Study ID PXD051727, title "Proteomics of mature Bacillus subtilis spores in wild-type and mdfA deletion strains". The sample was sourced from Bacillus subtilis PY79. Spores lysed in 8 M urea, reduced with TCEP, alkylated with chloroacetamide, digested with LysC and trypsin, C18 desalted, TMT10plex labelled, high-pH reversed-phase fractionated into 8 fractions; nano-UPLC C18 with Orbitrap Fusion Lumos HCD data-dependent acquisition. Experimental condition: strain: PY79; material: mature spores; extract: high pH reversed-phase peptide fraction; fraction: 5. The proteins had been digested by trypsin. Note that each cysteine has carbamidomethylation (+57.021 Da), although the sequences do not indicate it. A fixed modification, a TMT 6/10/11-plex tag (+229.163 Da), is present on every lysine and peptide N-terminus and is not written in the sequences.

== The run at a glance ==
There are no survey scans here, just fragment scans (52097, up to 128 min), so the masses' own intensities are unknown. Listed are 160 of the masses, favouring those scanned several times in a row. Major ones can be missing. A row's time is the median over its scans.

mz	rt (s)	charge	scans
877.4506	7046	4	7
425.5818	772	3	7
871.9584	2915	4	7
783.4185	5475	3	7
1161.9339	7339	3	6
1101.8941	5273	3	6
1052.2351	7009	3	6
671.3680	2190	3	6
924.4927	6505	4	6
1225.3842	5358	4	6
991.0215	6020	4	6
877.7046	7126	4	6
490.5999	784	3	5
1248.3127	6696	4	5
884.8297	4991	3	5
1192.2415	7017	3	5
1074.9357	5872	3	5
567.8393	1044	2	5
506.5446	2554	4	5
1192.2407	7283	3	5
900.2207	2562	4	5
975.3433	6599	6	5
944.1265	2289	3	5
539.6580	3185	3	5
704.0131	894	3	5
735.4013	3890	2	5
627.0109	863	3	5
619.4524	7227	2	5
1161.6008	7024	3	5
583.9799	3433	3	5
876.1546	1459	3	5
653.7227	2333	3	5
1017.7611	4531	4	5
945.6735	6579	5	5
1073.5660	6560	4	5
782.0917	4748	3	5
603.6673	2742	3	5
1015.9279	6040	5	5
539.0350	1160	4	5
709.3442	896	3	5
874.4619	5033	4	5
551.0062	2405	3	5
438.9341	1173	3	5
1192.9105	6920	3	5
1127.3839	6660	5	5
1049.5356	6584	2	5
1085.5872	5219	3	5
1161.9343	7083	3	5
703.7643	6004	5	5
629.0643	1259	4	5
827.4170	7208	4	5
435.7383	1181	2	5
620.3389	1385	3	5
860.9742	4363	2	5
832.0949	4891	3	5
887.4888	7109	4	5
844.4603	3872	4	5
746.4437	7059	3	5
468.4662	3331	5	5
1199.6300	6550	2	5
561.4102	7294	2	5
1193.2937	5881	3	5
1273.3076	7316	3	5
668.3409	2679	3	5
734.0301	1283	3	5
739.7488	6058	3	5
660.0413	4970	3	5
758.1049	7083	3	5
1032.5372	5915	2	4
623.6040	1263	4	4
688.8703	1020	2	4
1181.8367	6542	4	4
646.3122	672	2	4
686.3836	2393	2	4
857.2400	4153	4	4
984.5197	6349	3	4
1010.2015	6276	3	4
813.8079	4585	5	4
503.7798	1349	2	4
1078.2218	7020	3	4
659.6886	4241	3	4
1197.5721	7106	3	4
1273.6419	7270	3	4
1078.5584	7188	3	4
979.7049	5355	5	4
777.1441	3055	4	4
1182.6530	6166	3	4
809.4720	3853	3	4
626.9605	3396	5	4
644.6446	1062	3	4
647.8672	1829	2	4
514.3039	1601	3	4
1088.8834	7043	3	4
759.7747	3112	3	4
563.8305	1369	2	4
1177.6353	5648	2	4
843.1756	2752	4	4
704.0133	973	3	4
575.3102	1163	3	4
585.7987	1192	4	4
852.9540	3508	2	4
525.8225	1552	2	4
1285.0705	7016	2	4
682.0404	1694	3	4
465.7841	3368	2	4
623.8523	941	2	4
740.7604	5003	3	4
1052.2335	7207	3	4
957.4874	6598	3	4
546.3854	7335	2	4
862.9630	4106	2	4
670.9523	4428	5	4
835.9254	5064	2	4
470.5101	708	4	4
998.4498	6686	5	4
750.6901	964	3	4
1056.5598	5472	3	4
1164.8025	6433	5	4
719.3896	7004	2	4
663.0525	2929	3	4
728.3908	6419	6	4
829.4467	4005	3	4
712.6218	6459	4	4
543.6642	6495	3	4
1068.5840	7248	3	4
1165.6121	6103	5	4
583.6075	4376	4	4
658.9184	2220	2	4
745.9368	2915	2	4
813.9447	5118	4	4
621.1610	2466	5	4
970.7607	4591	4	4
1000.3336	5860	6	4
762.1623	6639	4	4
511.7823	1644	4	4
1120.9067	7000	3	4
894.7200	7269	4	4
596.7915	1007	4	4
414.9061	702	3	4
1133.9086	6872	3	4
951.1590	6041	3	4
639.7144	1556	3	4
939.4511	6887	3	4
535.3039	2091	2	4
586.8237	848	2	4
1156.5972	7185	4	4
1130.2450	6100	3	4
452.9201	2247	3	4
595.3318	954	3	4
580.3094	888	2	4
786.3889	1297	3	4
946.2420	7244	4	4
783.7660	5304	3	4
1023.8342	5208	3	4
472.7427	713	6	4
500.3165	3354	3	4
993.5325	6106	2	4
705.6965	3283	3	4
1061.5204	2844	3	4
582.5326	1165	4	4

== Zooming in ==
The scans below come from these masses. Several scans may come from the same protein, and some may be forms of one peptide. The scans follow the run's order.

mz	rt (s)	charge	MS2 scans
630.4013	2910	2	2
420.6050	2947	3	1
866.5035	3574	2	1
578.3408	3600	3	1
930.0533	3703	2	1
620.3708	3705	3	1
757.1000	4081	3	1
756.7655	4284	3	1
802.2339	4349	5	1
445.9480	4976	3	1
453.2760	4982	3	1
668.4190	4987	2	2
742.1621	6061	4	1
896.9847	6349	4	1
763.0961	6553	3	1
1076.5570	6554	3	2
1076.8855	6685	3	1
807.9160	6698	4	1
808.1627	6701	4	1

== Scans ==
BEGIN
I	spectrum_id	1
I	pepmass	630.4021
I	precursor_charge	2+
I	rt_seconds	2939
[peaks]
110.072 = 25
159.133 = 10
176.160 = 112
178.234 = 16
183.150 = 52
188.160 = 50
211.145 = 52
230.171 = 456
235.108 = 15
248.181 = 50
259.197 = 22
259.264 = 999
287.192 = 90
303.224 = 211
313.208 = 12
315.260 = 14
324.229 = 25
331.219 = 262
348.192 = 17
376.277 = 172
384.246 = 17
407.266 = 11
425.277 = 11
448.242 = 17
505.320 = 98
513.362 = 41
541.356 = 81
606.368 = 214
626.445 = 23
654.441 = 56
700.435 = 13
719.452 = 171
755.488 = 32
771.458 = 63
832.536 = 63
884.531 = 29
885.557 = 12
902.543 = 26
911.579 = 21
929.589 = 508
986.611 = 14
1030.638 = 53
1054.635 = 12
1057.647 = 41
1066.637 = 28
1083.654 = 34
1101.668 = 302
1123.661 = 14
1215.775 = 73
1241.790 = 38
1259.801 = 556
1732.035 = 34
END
Marked peaks: y1 +K (376.277), y2 +E (505.320), y3 +T (606.368), y4 +L (719.452), y5 +L (832.536), y6 +P (929.589), b1 +T (331.219), b3 +PL (541.356), b4 +L (654.441), b5 +T (755.488), b6 +E (884.531), y6-H2O (911.579), a1 (303.224), a3 (513.362), a4 (626.445), precursor (1259.801), internal PLL (324.229), internal PLLT (425.277), whole tag (230.171)
Likeliest peptide: TPLLTEK
Probability: 99%
Other contenders: none close
From: Malonate-semialdehyde dehydrogenase (iolA, P42412)

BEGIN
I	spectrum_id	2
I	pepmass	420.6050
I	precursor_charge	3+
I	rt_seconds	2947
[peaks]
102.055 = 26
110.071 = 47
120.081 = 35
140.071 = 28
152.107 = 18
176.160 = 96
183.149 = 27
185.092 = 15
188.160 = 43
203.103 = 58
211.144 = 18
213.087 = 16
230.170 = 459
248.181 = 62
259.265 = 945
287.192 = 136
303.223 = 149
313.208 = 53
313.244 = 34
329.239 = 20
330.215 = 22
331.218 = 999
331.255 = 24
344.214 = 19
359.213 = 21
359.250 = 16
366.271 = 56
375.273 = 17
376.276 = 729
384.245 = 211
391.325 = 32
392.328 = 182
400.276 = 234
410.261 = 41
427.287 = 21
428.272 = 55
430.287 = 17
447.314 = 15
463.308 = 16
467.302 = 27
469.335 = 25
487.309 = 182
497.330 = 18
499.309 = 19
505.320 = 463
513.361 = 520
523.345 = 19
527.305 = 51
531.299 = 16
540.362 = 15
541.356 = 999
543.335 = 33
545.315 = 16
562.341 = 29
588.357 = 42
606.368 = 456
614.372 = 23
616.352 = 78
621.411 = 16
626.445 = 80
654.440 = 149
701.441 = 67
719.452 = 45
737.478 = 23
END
The same neutral mass as scan 1, in a different charge state and at about the same time. Recurring here: scan 1's b1, b3, b4, y1, y2, y3 and y4.
Marked peaks: y1 +K (376.276), y2 +E (505.320), y3 +T (606.368), y4 +L (719.452), b1 +T (331.218), b2 +P (428.272), b3 +L (541.356), b4 +L (654.440), y1-NH3 (359.250), y2-H2O (487.309), y3-H2O (588.357), y4-H2O (701.441), b2-H2O (410.261), b3-H2O (523.345), b5-H2O (737.478), a1 (303.223), a2 (400.276), a3 (513.361), a4 (626.445), internal PL-CO (183.149), internal PL (211.144), imm(E) (102.055), whole tag (230.170)
Likeliest peptide: TPLLTEK
Probability: 99%
Other contenders: none close
From: Malonate-semialdehyde dehydrogenase (iolA, P42412)

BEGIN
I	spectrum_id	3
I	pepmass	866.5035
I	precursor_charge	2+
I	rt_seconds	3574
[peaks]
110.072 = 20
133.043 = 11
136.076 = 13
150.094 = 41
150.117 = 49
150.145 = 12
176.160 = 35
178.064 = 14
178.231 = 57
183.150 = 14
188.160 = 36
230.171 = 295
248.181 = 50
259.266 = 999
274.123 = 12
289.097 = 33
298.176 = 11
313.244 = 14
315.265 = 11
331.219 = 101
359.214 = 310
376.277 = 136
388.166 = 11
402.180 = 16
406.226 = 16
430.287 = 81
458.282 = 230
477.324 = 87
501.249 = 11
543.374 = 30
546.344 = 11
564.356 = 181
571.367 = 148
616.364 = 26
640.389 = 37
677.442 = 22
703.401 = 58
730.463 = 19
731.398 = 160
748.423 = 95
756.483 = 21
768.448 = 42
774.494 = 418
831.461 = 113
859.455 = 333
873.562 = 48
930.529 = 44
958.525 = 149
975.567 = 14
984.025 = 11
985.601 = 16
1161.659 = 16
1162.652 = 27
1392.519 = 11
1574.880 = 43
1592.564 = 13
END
Marked peaks: y1 +K (376.277), y2 +T (477.324), y3 +S (564.356), y4 +I (677.442), y5 +P (774.494), y6 +V (873.562), y8 +CQ (1161.659), b1 +E (359.214), b2 +V (458.282), b3 +L (571.367), b4 +C (731.398), b5 +Q (859.455), b6 +V (958.525), y3-H2O (546.344), y5-H2O (756.483), a1 (331.219), a2 (430.287), a3 (543.374), a4 (703.401), a5 (831.461), a6 (930.529), internal LC (274.123), internal CQ (289.097), internal PIS (298.176), internal CQV (388.166), internal LCQ (402.180), internal VLCQ (501.249), imm(C(cam)) (133.043), whole tag (230.171)
Likeliest peptide: EVLCQVPISTK
Probability: 99%
Other contenders: none close
From: Malonate-semialdehyde dehydrogenase (iolA, P42412)

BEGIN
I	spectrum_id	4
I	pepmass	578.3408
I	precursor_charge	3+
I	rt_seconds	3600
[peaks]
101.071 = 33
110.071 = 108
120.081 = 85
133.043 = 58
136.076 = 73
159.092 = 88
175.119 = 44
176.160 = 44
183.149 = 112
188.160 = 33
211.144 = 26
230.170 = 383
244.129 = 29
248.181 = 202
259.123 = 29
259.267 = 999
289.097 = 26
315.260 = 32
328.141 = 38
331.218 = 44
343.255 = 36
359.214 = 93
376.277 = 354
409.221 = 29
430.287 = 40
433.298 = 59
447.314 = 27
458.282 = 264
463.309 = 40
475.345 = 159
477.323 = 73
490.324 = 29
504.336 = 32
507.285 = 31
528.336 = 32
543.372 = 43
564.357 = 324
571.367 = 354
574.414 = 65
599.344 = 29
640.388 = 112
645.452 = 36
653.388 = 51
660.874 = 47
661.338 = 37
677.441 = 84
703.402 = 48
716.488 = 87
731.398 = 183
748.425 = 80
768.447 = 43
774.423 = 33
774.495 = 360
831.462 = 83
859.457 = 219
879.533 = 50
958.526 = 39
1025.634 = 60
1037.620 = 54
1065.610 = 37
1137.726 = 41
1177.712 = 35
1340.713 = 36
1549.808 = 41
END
Marked peaks: y1 +K (376.277), y2 +T (477.323), y3 +S (564.357), y4 +I (677.441), y5 +P (774.495), b1 +E (359.214), b2 +V (458.282), b3 +L (571.367), b4 +C (731.398), b5 +Q (859.457), b6 +V (958.526), a1 (331.218), a2 (430.287), a3 (543.372), a4 (703.402), a5 (831.462), imm(Q) (101.071), imm(C(cam)) (133.043), whole tag (230.170)
Likeliest peptide: EVLCQVPISTK as its M+1 isotope
Probability: 99%
Other contenders: none close
From: Malonate-semialdehyde dehydrogenase (iolA, P42412)

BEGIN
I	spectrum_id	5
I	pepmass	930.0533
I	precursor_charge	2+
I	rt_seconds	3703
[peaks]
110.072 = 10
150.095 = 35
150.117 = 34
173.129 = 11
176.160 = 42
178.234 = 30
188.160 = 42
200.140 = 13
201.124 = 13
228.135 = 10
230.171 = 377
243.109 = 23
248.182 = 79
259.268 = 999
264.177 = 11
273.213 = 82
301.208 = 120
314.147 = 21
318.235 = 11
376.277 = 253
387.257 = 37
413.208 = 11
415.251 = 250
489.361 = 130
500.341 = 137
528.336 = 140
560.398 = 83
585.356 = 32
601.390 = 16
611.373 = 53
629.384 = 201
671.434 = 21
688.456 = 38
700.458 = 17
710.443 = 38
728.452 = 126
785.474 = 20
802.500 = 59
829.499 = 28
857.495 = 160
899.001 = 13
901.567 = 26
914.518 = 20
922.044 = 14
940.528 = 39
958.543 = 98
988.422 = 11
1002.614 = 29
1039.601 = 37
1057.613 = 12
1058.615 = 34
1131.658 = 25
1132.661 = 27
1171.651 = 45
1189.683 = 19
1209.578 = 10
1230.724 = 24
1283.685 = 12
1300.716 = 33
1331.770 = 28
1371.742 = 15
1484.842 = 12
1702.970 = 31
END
Marked peaks: y1 +K (376.277), y2 +I (489.361), y3 +A (560.398), y4 +Q (688.456), y5 +N (802.500), y6 +V (901.567), y7 +T (1002.614), y8 +E (1131.658), y9 +V (1230.724), y10 +T (1331.770), b1 +A (301.208), b2 +N (415.251), b3 +I (528.336), b4 +T (629.384), b5 +V (728.452), b6 +E (857.495), b7 +T (958.543), b8 +V (1057.613), b9 +N (1171.651), y4-NH3 (671.434), y5-NH3 (785.474), b4-H2O (611.373), b5-H2O (710.443), b7-H2O (940.528), b8-H2O (1039.601), a1 (273.213), a2 (387.257), a3 (500.341), a4 (601.390), a5 (700.458), a6 (829.499), internal TV-CO (173.129), internal NI-CO (200.140), internal TV (201.124), internal NI (228.135), internal NQ (243.109), internal NQA (314.147), whole tag (230.171), y8 M+1 (1132.661)
Likeliest peptide: ANITVETVNQAIK
Probability: 99%
Other contenders: none close
From: Uncharacterized protein YtoQ (ytoQ, O34305)

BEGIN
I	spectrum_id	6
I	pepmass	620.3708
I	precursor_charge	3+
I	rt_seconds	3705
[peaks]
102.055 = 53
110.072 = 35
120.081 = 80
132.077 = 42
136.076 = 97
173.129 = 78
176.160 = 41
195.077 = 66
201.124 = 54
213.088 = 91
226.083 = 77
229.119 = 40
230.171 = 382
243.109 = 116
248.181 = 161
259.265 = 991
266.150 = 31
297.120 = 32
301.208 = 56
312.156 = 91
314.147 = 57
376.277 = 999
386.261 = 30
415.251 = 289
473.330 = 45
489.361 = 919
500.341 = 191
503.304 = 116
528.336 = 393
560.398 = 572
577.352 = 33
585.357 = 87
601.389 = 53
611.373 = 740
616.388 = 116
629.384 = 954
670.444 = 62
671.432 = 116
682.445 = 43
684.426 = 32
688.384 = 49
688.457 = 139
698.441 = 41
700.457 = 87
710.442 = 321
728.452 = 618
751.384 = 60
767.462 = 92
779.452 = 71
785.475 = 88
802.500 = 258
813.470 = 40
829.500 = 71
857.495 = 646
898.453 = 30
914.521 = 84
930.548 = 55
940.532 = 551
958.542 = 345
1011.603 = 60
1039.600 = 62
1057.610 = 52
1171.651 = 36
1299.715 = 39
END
The same neutral mass as scan 5, in a different charge state and at about the same time. The peaks in common include scan 5's b7, b8, b9, y1, y2, y3, y4 and y5.
Marked peaks: y1 +K (376.277), y2 +I (489.361), y3 +A (560.398), y4 +Q (688.457), y5 +N (802.500), b1 +A (301.208), b2 +N (415.251), b3 +I (528.336), b4 +T (629.384), b5 +V (728.452), b6 +E (857.495), b7 +T (958.542), b8 +V (1057.610), b9 +N (1171.651), b10 +Q (1299.715), y4-H2O (670.444), y4-NH3 (671.432), y5-NH3 (785.475), b4-H2O (611.373), b5-H2O (710.442), b7-H2O (940.532), b8-H2O (1039.600), a3 (500.341), a4 (601.389), a5 (700.457), a6 (829.500), a7 (930.548), internal TV-CO (173.129), internal TV (201.124), internal VE (229.119), internal NQ (243.109), internal NQA (314.147), imm(E) (102.055), whole tag (230.171)
Likeliest peptide: ANITVETVNQAIK
Probability: 99%
Other contenders: none close
From: Uncharacterized protein YtoQ (ytoQ, O34305)

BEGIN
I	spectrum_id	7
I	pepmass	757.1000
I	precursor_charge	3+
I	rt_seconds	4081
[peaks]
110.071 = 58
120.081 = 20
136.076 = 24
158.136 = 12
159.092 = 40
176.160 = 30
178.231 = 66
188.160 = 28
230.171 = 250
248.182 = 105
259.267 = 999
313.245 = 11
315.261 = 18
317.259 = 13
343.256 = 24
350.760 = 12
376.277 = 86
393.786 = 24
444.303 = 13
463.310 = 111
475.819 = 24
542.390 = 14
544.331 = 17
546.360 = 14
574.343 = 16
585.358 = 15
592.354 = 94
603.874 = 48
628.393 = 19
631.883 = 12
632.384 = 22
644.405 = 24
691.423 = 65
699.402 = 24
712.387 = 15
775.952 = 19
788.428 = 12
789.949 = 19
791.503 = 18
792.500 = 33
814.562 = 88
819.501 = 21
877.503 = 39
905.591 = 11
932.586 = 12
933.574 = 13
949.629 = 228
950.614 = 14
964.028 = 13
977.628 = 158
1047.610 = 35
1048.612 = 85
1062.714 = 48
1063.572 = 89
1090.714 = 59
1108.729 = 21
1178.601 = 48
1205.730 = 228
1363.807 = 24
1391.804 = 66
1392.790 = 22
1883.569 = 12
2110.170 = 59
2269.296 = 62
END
Marked peaks: y1 +K (376.277), y2 +S (463.310), y3 +E (592.354), y4 +V (691.423), y5 +W (877.503), y7 +GE (1063.572), y8 +N[+0.9840] (1178.601), b1 +L (343.256), b2(2+) +K (350.760), b3 +N (814.562), b4 +Y (977.628), b5 +I (1090.714), b6 +N[+0.9840] (1205.730), b7(2+) +G (631.883), b8 +E (1391.804), y3-H2O (574.343), a1 (315.261), a4 (949.629), a5 (1062.714), a8 (1363.807), imm(Y) (136.076), imm(W) (159.092), whole tag (230.171), b7(2+) M+1 (632.384)
Likeliest peptide: LKNYIN[+0.9840]GEWVESK as its M+1 isotope
Probability: 90%
Other contenders: none close
From: Malonate-semialdehyde dehydrogenase (iolA, P42412)

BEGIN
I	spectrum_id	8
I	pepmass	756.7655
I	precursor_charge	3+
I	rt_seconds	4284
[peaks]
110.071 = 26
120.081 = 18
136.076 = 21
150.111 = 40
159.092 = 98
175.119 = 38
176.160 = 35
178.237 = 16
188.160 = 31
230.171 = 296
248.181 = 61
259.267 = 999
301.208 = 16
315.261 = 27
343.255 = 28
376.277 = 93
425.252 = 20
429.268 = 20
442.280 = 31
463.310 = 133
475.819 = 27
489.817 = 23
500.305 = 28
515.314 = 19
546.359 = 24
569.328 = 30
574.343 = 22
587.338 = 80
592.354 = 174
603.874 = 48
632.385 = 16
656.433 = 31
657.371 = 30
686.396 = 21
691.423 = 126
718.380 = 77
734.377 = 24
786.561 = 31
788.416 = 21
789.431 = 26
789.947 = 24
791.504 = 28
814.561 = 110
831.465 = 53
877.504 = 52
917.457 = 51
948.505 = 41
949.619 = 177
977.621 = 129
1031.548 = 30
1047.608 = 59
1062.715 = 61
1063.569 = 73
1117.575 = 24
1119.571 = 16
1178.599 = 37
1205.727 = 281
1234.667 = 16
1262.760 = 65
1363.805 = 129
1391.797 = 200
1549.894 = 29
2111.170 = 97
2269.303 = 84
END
Marked peaks: y1 +K (376.277), y2 +S (463.310), y3 +E (592.354), y4 +V (691.423), y5 +W (877.504), y7 +GE (1063.569), y8 +N[+0.9840] (1178.599), b1 +L (343.255), b3 +KN (814.561), b4 +Y (977.621), b6 +IN[+0.9840] (1205.727), b7 +G (1262.760), b8 +E (1391.797), y3-H2O (574.343), a1 (315.261), a3 (786.561), a8 (1363.805), imm(Y) (136.076), imm(W) (159.092), whole tag (230.171)
Likeliest peptide: LKNYIN[+0.9840]GEWVESK
Probability: 99%
Other contenders: none close
From: Malonate-semialdehyde dehydrogenase (iolA, P42412)

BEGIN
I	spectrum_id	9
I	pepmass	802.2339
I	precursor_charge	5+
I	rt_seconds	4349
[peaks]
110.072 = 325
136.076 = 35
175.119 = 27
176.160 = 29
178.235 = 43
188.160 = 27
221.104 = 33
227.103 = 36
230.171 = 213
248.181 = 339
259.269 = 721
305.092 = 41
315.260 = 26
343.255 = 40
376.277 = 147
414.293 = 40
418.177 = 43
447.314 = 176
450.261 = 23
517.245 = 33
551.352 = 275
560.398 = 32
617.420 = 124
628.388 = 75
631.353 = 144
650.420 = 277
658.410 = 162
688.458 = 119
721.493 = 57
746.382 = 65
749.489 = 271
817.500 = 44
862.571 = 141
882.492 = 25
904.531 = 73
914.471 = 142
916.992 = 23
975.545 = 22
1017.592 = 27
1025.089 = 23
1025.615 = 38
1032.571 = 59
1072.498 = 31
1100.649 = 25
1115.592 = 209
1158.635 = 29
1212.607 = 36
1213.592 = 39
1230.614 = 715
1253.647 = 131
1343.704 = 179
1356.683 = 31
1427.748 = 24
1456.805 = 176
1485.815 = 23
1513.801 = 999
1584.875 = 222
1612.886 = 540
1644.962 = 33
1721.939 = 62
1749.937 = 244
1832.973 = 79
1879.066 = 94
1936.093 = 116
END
Marked peaks: no ion series assigned
Likeliest peptide: unidentified

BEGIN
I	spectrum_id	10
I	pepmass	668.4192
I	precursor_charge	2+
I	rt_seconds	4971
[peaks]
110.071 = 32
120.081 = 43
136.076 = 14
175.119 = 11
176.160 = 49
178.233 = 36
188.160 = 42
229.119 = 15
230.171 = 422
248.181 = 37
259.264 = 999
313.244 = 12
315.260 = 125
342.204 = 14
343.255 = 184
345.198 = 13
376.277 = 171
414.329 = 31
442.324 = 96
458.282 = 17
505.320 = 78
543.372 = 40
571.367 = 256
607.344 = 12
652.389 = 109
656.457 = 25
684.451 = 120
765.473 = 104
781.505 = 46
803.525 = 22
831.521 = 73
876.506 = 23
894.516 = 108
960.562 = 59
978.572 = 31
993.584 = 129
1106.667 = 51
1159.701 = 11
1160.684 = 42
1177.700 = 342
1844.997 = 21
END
Marked peaks: y1 +K (376.277), y2 +E (505.320), y3 +F (652.389), y4 +L (765.473), y5 +E (894.516), y6 +V (993.584), b1 +L (343.255), b2 +V (442.324), b3 +E (571.367), b4 +L (684.451), b5 +F (831.521), b6 +E (960.562), y5-H2O (876.506), a1 (315.260), a2 (414.329), a3 (543.372), a4 (656.457), a5 (803.525), internal VE (229.119), internal VEL (342.204), imm(F) (120.081), whole tag (230.171)
Likeliest peptide: LVELFEK
Probability: 99%
Other contenders: none close
From: Malonate-semialdehyde dehydrogenase (iolA, P42412)

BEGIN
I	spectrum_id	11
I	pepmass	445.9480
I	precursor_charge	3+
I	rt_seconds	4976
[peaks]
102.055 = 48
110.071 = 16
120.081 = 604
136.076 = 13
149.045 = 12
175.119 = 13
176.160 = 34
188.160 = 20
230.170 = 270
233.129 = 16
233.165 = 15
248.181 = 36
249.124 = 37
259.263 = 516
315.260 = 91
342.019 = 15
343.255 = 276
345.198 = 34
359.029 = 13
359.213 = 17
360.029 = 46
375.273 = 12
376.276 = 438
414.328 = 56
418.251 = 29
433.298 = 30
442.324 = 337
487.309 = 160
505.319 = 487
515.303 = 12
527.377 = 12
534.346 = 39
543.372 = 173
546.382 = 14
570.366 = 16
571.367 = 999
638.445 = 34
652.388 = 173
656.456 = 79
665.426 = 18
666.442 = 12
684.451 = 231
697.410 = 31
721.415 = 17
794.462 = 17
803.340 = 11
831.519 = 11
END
Same neutral mass as scan 10, in a different charge state and at about the same time. The peaks in common include scan 10's b1, b2, b3, b4, b5, y1, y2 and y3.
Marked peaks: y1 +K (376.276), y2 +E (505.319), y3 +F (652.388), b1 +L (343.255), b2 +V (442.324), b3 +E (571.367), b4 +L (684.451), b5 +F (831.519), y2-H2O (487.309), b4-H2O (666.442), a1 (315.260), a2 (414.328), a3 (543.372), a4 (656.456), imm(E) (102.055), imm(F) (120.081), whole tag (230.170)
Likeliest peptide: LVELFEK
Probability: 98%
Other contenders: none close
From: Malonate-semialdehyde dehydrogenase (iolA, P42412)

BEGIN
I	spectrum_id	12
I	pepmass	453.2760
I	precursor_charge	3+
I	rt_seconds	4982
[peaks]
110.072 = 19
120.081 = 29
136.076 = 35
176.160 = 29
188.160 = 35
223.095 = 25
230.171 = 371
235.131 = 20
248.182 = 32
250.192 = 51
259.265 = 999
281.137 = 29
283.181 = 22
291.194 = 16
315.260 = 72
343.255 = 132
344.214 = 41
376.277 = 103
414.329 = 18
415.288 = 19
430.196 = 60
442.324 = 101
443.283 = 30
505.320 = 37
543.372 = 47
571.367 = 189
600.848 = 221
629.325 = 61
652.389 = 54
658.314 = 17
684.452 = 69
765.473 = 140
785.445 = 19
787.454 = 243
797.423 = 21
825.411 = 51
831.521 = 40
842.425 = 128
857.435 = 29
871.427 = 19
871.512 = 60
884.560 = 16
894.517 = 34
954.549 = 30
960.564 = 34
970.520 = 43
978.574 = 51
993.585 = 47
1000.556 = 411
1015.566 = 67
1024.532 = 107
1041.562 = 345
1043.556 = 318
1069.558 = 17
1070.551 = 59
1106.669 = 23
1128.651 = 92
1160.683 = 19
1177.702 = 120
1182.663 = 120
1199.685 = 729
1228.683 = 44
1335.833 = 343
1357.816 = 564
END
Compared with scan 10, this peptide measures about 21.98 Da heavier. Recurring here: scan 10's b1, b2, b3, b4, b5 and y1. Shifted by that mass: scan 10's y4 to 787.454, y6 to 1015.566.
Marked peaks: y1 +K (376.277), y4 +LFE[+21.9819] (787.454), y6 +VE (1015.566), b1 +L (343.255), b2 +V (442.324), b3 +E (571.367), b4 +L (684.452), b5 +F (831.521), a1 (315.260), a2 (414.329), a3 (543.372), precursor (1357.816), imm(F) (120.081), whole tag (230.171)
Likeliest peptide: LVELFEK + a sodium ion in place of a proton (+21.982 Da) (site open)
Probability: 90%
Other contenders: none close
From: Malonate-semialdehyde dehydrogenase (iolA, P42412)

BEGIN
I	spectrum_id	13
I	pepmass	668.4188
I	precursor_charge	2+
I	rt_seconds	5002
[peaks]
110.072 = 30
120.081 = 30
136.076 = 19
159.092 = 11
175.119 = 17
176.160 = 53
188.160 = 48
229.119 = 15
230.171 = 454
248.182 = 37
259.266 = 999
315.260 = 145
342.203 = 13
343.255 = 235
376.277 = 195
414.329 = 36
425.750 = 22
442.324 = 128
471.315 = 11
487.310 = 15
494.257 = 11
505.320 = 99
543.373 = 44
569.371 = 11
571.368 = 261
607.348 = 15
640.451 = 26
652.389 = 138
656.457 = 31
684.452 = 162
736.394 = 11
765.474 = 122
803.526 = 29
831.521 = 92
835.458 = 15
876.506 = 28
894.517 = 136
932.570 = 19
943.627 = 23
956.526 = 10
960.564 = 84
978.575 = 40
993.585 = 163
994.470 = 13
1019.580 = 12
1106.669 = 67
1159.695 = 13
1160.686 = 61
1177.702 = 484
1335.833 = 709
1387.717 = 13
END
Same precursor as scan 10. Recurring here: scan 10's b5, b6, y1, y2, y3, y4, y5 and y6.
Marked peaks: y1 +K (376.277), y2 +E (505.320), y3 +F (652.389), y4 +L (765.474), y5 +E (894.517), y6 +V (993.585), b1 +L (343.255), b2 +V (442.324), b3 +E (571.368), b4 +L (684.452), b5 +F (831.521), b6 +E (960.564), y2-H2O (487.310), y5-H2O (876.506), a1 (315.260), a2 (414.329), a3 (543.373), a4 (656.457), a5 (803.526), a6 (932.570), precursor (1335.833), internal VEL (342.203), imm(F) (120.081), whole tag (230.171)
Likeliest peptide: LVELFEK
Probability: 99%
Other contenders: none close
From: Malonate-semialdehyde dehydrogenase (iolA, P42412)

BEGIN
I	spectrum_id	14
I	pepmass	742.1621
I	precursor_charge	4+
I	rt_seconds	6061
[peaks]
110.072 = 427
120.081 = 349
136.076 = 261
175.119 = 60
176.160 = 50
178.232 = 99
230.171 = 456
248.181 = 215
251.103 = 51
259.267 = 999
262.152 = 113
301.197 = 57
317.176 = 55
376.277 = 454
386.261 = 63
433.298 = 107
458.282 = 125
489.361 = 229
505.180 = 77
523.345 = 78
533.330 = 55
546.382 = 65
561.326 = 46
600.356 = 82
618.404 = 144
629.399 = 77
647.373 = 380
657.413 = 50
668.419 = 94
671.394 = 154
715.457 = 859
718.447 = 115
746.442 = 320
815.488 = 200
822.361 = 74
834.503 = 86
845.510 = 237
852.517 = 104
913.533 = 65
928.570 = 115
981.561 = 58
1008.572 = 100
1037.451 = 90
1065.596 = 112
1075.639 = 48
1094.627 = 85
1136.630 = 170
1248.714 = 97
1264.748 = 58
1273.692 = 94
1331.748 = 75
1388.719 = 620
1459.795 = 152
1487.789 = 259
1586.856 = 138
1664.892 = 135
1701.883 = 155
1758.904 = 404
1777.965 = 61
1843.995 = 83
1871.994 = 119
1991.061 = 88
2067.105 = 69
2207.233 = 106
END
Marked peaks: y1 +K (376.277), y2 +I (489.361), y3 +E (618.404), y4 +P (715.457), y5 +H (852.517), y6 +E (981.561), y9 +GIL (1264.748), b2 +GV (386.261), b3 +F (533.330), b4 +N (647.373), b5 +V (746.442), b6 +V (845.510), b7 +Y (1008.572), b8 +G (1065.596), b9 +A (1136.630), b10 +H (1273.692), b11 +D (1388.719), b12 +V (1487.789), b13 +V (1586.856), b14 +N[+0.9840] (1701.883), b15 +G (1758.904), b16 +I (1871.994), y5-H2O (834.503), a5 (718.447), a12 (1459.795), a16 (1843.995), imm(H) (110.072), imm(F) (120.081), imm(Y) (136.076), whole tag (230.171)
Likeliest peptide: GVFNVVYGAHDVVN[+0.9840]GILEHPEIK
Probability: 95%
Other contenders: none close
From: Malonate-semialdehyde dehydrogenase (iolA, P42412)

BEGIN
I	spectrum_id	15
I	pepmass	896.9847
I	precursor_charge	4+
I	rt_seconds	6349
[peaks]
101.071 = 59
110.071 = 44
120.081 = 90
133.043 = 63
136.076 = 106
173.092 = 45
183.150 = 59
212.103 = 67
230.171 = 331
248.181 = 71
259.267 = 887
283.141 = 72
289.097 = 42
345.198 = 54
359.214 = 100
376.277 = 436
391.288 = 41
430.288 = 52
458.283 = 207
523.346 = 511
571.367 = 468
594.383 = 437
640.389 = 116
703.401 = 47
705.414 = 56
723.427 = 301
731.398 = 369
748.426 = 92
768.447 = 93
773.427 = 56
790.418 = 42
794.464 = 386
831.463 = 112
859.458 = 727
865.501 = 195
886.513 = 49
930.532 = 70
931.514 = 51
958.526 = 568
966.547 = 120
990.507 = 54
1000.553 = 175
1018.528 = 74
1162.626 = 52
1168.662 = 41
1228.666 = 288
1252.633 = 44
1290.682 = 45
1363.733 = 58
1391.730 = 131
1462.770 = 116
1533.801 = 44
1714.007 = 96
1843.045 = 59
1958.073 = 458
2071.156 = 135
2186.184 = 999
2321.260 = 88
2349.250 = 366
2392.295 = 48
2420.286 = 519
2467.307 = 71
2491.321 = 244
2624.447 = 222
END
Compared with scan 3, the neutral mass is about 1852.92 Da heavier. Shared peaks include that scan's b1, b2, b3, b4, b5, b6 and y1.
Marked peaks: y1 +K (376.277), y2 +F (523.346), y3 +A (594.383), y4 +E (723.427), y5 +A (794.464), y6 +A (865.501), y7 +T (966.547), y21(2+) (1363.733), b1 +E (359.214), b2 +V (458.283), b3 +L (571.367), b4 +C (731.398), b5 +Q (859.458), b6 +V (958.526), b8 +PI (1168.662), b11 +STK (1714.007), b12 +E (1843.045), b13 +D (1958.073), b14 +I (2071.156), b15 +D (2186.184), b16 +Y (2349.250), b17 +A (2420.286), b18 +A (2491.321), y4-H2O (705.414), a2 (430.288), a4 (703.401), a5 (831.463), a6 (930.532), a16 (2321.260), a17 (2392.295), internal TA (173.092), internal CQ (289.097), imm(Q) (101.071), imm(F) (120.081), imm(C(cam)) (133.043), imm(Y) (136.076), whole tag (230.171)
Likeliest peptide: EVLCQVPISTKEDIDYAAQTAAEAFK
Probability: 99%
Other contenders: none close
From: Malonate-semialdehyde dehydrogenase (iolA, P42412)

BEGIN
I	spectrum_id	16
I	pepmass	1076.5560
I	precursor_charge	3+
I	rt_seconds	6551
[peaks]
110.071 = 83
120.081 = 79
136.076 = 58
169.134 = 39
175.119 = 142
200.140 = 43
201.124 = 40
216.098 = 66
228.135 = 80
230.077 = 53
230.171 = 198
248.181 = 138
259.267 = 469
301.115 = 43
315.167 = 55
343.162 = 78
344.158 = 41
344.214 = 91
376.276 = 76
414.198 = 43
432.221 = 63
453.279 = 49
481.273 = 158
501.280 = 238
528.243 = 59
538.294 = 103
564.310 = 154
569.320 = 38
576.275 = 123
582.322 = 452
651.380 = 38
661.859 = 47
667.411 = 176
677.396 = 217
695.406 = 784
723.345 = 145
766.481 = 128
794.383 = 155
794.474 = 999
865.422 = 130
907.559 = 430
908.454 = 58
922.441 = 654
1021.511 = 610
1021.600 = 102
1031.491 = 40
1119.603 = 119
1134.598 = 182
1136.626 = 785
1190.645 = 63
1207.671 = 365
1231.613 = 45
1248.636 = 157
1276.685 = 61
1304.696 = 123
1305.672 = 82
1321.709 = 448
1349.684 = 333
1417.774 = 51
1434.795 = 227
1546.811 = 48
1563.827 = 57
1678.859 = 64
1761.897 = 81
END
Marked peaks: y1 +R (175.119), y4 +AGE (432.221), y6 +GS (576.275), y7 +F (723.345), y8 +A (794.383), y9 +A (865.422), y10 +G (922.441), y11 +V (1021.511), y12 +I (1134.598), y13 +N (1248.636), y14 +T (1349.684), b1 +N (344.214), b2 +H (481.273), b3 +T (582.322), b4 +I (695.406), b5 +V (794.474), b6 +L (907.559), b7 +N (1021.600), b8 +D (1136.626), b9 +A (1207.671), b10 +N (1321.709), b11 +L (1434.795), b12 +E (1563.827), b13 +D (1678.859), y3-NH3 (344.158), y13-NH3 (1231.613), b3-H2O (564.310), b4-H2O (677.396), b8-NH3 (1119.603), b9-NH3 (1190.645), b11-NH3 (1417.774), b12-NH3 (1546.811), b14-H2O (1761.897), a2 (453.279), a4 (667.411), a5 (766.481), internal LN-CO (200.140), internal TV (201.124), internal TN (216.098), internal LN (228.135), internal ND (230.077), internal NDA (301.115), internal VTN (315.167), internal LND (343.162), internal LNDA (414.198), imm(H) (110.071), imm(F) (120.081), whole tag (230.171)
Likeliest peptide: NHTIVLNDANLEDTVTNIVGAAFGSAGER
Probability: 99%
Other contenders: none close
From: Malonate-semialdehyde dehydrogenase (iolA, P42412)

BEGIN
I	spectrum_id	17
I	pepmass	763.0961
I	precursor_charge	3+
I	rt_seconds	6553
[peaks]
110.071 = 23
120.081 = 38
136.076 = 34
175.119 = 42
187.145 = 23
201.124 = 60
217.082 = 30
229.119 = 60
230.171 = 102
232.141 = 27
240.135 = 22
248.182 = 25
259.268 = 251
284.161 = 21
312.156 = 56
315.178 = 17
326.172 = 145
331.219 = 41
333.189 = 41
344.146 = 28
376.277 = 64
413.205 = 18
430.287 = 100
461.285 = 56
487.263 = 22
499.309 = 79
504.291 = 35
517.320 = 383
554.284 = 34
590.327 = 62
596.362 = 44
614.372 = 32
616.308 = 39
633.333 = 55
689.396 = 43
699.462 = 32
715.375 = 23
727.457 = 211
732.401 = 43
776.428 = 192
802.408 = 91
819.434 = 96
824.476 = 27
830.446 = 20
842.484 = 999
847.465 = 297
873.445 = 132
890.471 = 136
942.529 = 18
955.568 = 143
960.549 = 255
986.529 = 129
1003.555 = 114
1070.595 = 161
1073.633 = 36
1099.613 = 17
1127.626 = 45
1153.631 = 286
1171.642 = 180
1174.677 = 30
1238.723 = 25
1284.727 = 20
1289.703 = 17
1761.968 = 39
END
Marked peaks: no ion series assigned
Likeliest peptide: no reliable match

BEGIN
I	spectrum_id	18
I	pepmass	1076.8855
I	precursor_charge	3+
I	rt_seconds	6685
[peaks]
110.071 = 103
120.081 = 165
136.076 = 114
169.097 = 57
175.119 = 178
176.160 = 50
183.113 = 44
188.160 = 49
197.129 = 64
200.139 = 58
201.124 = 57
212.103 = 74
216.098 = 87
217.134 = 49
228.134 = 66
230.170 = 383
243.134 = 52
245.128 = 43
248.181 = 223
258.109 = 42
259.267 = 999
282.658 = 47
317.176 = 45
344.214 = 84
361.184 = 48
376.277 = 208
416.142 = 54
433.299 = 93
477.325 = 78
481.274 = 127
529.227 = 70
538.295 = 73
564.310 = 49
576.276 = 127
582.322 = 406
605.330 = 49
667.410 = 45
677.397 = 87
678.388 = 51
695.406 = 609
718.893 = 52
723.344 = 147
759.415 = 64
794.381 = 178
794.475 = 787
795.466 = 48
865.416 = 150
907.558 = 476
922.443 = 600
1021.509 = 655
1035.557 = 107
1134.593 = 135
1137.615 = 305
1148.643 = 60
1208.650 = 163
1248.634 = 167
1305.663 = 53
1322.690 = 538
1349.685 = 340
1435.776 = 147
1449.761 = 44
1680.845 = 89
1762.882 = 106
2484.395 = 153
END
Against scan 16, the neutral mass is about 0.99 Da heavier. Recurring here: scan 16's y7, y8, y9, y10, y11, y12, y13 and y14. Moved by the same mass: that scan's b8 to 1137.615, b9 to 1208.650, b10 to 1322.690, b11 to 1435.776.
Marked peaks: y1 +R (175.119), y3 +GE (361.184), y6 +GSA (576.276), y7 +F (723.344), y8 +A (794.381), y9 +A (865.416), y10 +G (922.443), y11 +V (1021.509), y12 +I (1134.593), y13 +N (1248.634), y14 +T (1349.685), b1 +N (344.214), b2 +H (481.274), b3 +T (582.322), b4 +I (695.406), b5 +V (794.475), b6 +L (907.558), b8 +N[+0.9840]D (1137.615), b9 +A (1208.650), b10 +N (1322.690), b11 +L (1435.776), b3-H2O (564.310), b3-H2O(2+) (282.658), b4-H2O (677.397), b10-NH3 (1305.663), b14-H2O (1762.882), a4 (667.410), internal TV-H2O (183.113), internal NL-CO (200.139), internal TV (201.124), internal TN (216.098), internal NL (228.134), internal LE (243.134), internal AGE (258.109), internal N[+0.9840]DAN (416.142), imm(H) (110.071), imm(F) (120.081), whole tag (230.170)
Likeliest peptide: NHTIVLN[+0.9840]DANLEDTVTNIVGAAFGSAGER
Probability: 95%
Other contenders: none close
From: Malonate-semialdehyde dehydrogenase (iolA, P42412)

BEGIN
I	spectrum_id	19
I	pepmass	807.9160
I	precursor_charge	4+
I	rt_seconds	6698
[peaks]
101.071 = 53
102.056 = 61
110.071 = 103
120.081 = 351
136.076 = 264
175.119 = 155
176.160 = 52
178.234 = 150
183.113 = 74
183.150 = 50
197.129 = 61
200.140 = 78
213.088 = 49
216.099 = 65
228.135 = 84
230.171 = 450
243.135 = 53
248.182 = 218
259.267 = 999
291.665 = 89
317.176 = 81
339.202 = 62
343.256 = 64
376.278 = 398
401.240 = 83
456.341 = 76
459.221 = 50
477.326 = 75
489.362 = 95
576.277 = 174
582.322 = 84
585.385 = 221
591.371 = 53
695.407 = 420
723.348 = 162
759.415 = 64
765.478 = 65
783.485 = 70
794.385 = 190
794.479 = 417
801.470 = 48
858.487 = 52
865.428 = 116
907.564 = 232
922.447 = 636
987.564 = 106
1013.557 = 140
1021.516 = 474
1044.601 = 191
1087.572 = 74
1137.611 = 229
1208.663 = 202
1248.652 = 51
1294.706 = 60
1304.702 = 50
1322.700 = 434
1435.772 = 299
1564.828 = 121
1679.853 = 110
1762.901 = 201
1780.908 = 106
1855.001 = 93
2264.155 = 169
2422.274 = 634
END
The same neutral mass as scan 18, in a different charge state and at about the same time. Shared peaks include scan 18's y1, y6, y7, y8, y9, y10, y11 and y13.
Marked peaks: y1 +R (175.119), y6 (576.277), y7 +F (723.348), y8 +A (794.385), y9 +A (865.428), y10 +G (922.447), y11 +V (1021.516), y13 +NI (1248.652), b3 +NHT (582.322), b3(2+) (291.665), b4 +I (695.407), b5 +V (794.479), b6 +L (907.564), b8 +N[+0.9840]D (1137.611), b9 +A (1208.663), b10 +N (1322.700), b11 +L (1435.772), b12 +E (1564.828), b13 +D (1679.853), b14 +T (1780.908), b4-H2O(2+) (339.202), b10-H2O (1304.702), b14-H2O (1762.901), a10 (1294.706), internal NL-CO (200.140), internal TN (216.099), internal NL (228.135), internal LE (243.135), imm(E) (102.056), imm(H) (110.071), imm(F) (120.081), whole tag (230.171)
Likeliest peptide: NHTIVLN[+0.9840]DANLEDTVTNIVGAAFGSAGER
Probability: 90%
Other contenders: NHTIVLNDAN[+0.9840]LEDTVTNIVGAAFGSAGER (prob. 5%)
From: Malonate-semialdehyde dehydrogenase (iolA, P42412)

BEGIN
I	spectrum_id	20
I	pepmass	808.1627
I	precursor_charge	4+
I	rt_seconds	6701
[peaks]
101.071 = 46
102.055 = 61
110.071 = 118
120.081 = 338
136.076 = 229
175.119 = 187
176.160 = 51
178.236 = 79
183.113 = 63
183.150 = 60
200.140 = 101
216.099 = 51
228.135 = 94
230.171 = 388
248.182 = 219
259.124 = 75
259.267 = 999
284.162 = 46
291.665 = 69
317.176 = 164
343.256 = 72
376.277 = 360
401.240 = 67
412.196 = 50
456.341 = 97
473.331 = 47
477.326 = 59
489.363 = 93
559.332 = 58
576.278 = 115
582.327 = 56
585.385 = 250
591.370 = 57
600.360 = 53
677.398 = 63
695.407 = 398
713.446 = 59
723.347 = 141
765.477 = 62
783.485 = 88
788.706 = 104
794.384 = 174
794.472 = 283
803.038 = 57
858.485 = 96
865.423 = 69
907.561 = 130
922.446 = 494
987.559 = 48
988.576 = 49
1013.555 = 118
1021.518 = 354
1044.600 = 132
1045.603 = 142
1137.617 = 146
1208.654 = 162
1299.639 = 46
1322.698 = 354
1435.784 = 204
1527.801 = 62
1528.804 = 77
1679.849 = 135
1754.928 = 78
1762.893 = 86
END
Marked peaks: y1 +R (175.119), y6 (576.278), y7 +F (723.347), y8 +A (794.384), y9 +A (865.423), y10 +G (922.446), y11 +V (1021.518), b3 +NHT (582.327), b3(2+) (291.665), b4 +I (695.407), b5 +V (794.472), b6 +L (907.561), b8 +N[+0.9840]D (1137.617), b9 +A (1208.654), b10 +N (1322.698), b11 +L (1435.784), b13 +ED (1679.849), b4-H2O (677.398), b14-H2O (1762.893), internal NL-CO (200.140), internal TN (216.099), internal NL (228.135), imm(E) (102.055), imm(H) (110.071), imm(F) (120.081), whole tag (230.171)
Likeliest peptide: NHTIVLN[+0.9840]DANLEDTVTNIVGAAFGSAGER as its M+1 isotope
Probability: 75%
Other contenders: NHTIVLN[+0.9840]DANLEDTVTN[+0.9840]IVGAAFGSAGER (prob. 15%)
From: Malonate-semialdehyde dehydrogenase (iolA, P42412)

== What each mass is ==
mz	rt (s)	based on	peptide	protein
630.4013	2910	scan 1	TPLLTEK	iolA
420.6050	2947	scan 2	TPLLTEK	iolA
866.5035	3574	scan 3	EVLCQVPISTK	iolA
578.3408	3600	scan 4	EVLCQVPISTK as its M+1 isotope	iolA
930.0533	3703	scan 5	ANITVETVNQAIK	ytoQ
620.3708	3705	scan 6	ANITVETVNQAIK	ytoQ
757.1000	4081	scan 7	LKNYIN[+0.9840]GEWVESK as its M+1 isotope	iolA
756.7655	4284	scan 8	LKNYIN[+0.9840]GEWVESK	iolA
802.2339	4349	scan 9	no label	-
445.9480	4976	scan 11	LVELFEK	iolA
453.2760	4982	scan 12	LVELFEK and a sodium ion in place of a proton (+21.982 Da), position not fixed by the fragments	iolA
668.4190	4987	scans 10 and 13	LVELFEK	iolA
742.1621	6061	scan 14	GVFNVVYGAHDVVN[+0.9840]GILEHPEIK	iolA
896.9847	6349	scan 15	EVLCQVPISTKEDIDYAAQTAAEAFK	iolA
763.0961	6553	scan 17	no label	-
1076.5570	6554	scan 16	NHTIVLNDANLEDTVTNIVGAAFGSAGER	iolA
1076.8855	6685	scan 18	NHTIVLN[+0.9840]DANLEDTVTNIVGAAFGSAGER	iolA
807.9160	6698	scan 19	NHTIVLN[+0.9840]DANLEDTVTNIVGAAFGSAGER (site uncertain)	iolA
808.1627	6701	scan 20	NHTIVLN[+0.9840]DANLEDTVTNIVGAAFGSAGER as its M+1 isotope (uncertain)	iolA

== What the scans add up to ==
- Scans 1, 2, 3, 4, 7, 8, 10, 11, 12, 13, 14, 15, 16, 18, 19 and 20: 7 peptides of Malonate-semialdehyde dehydrogenase (iolA, P42412). These scans cover residues 7-19, 33-58, 181-194, 200-222 and 255-283 of its 487 residues.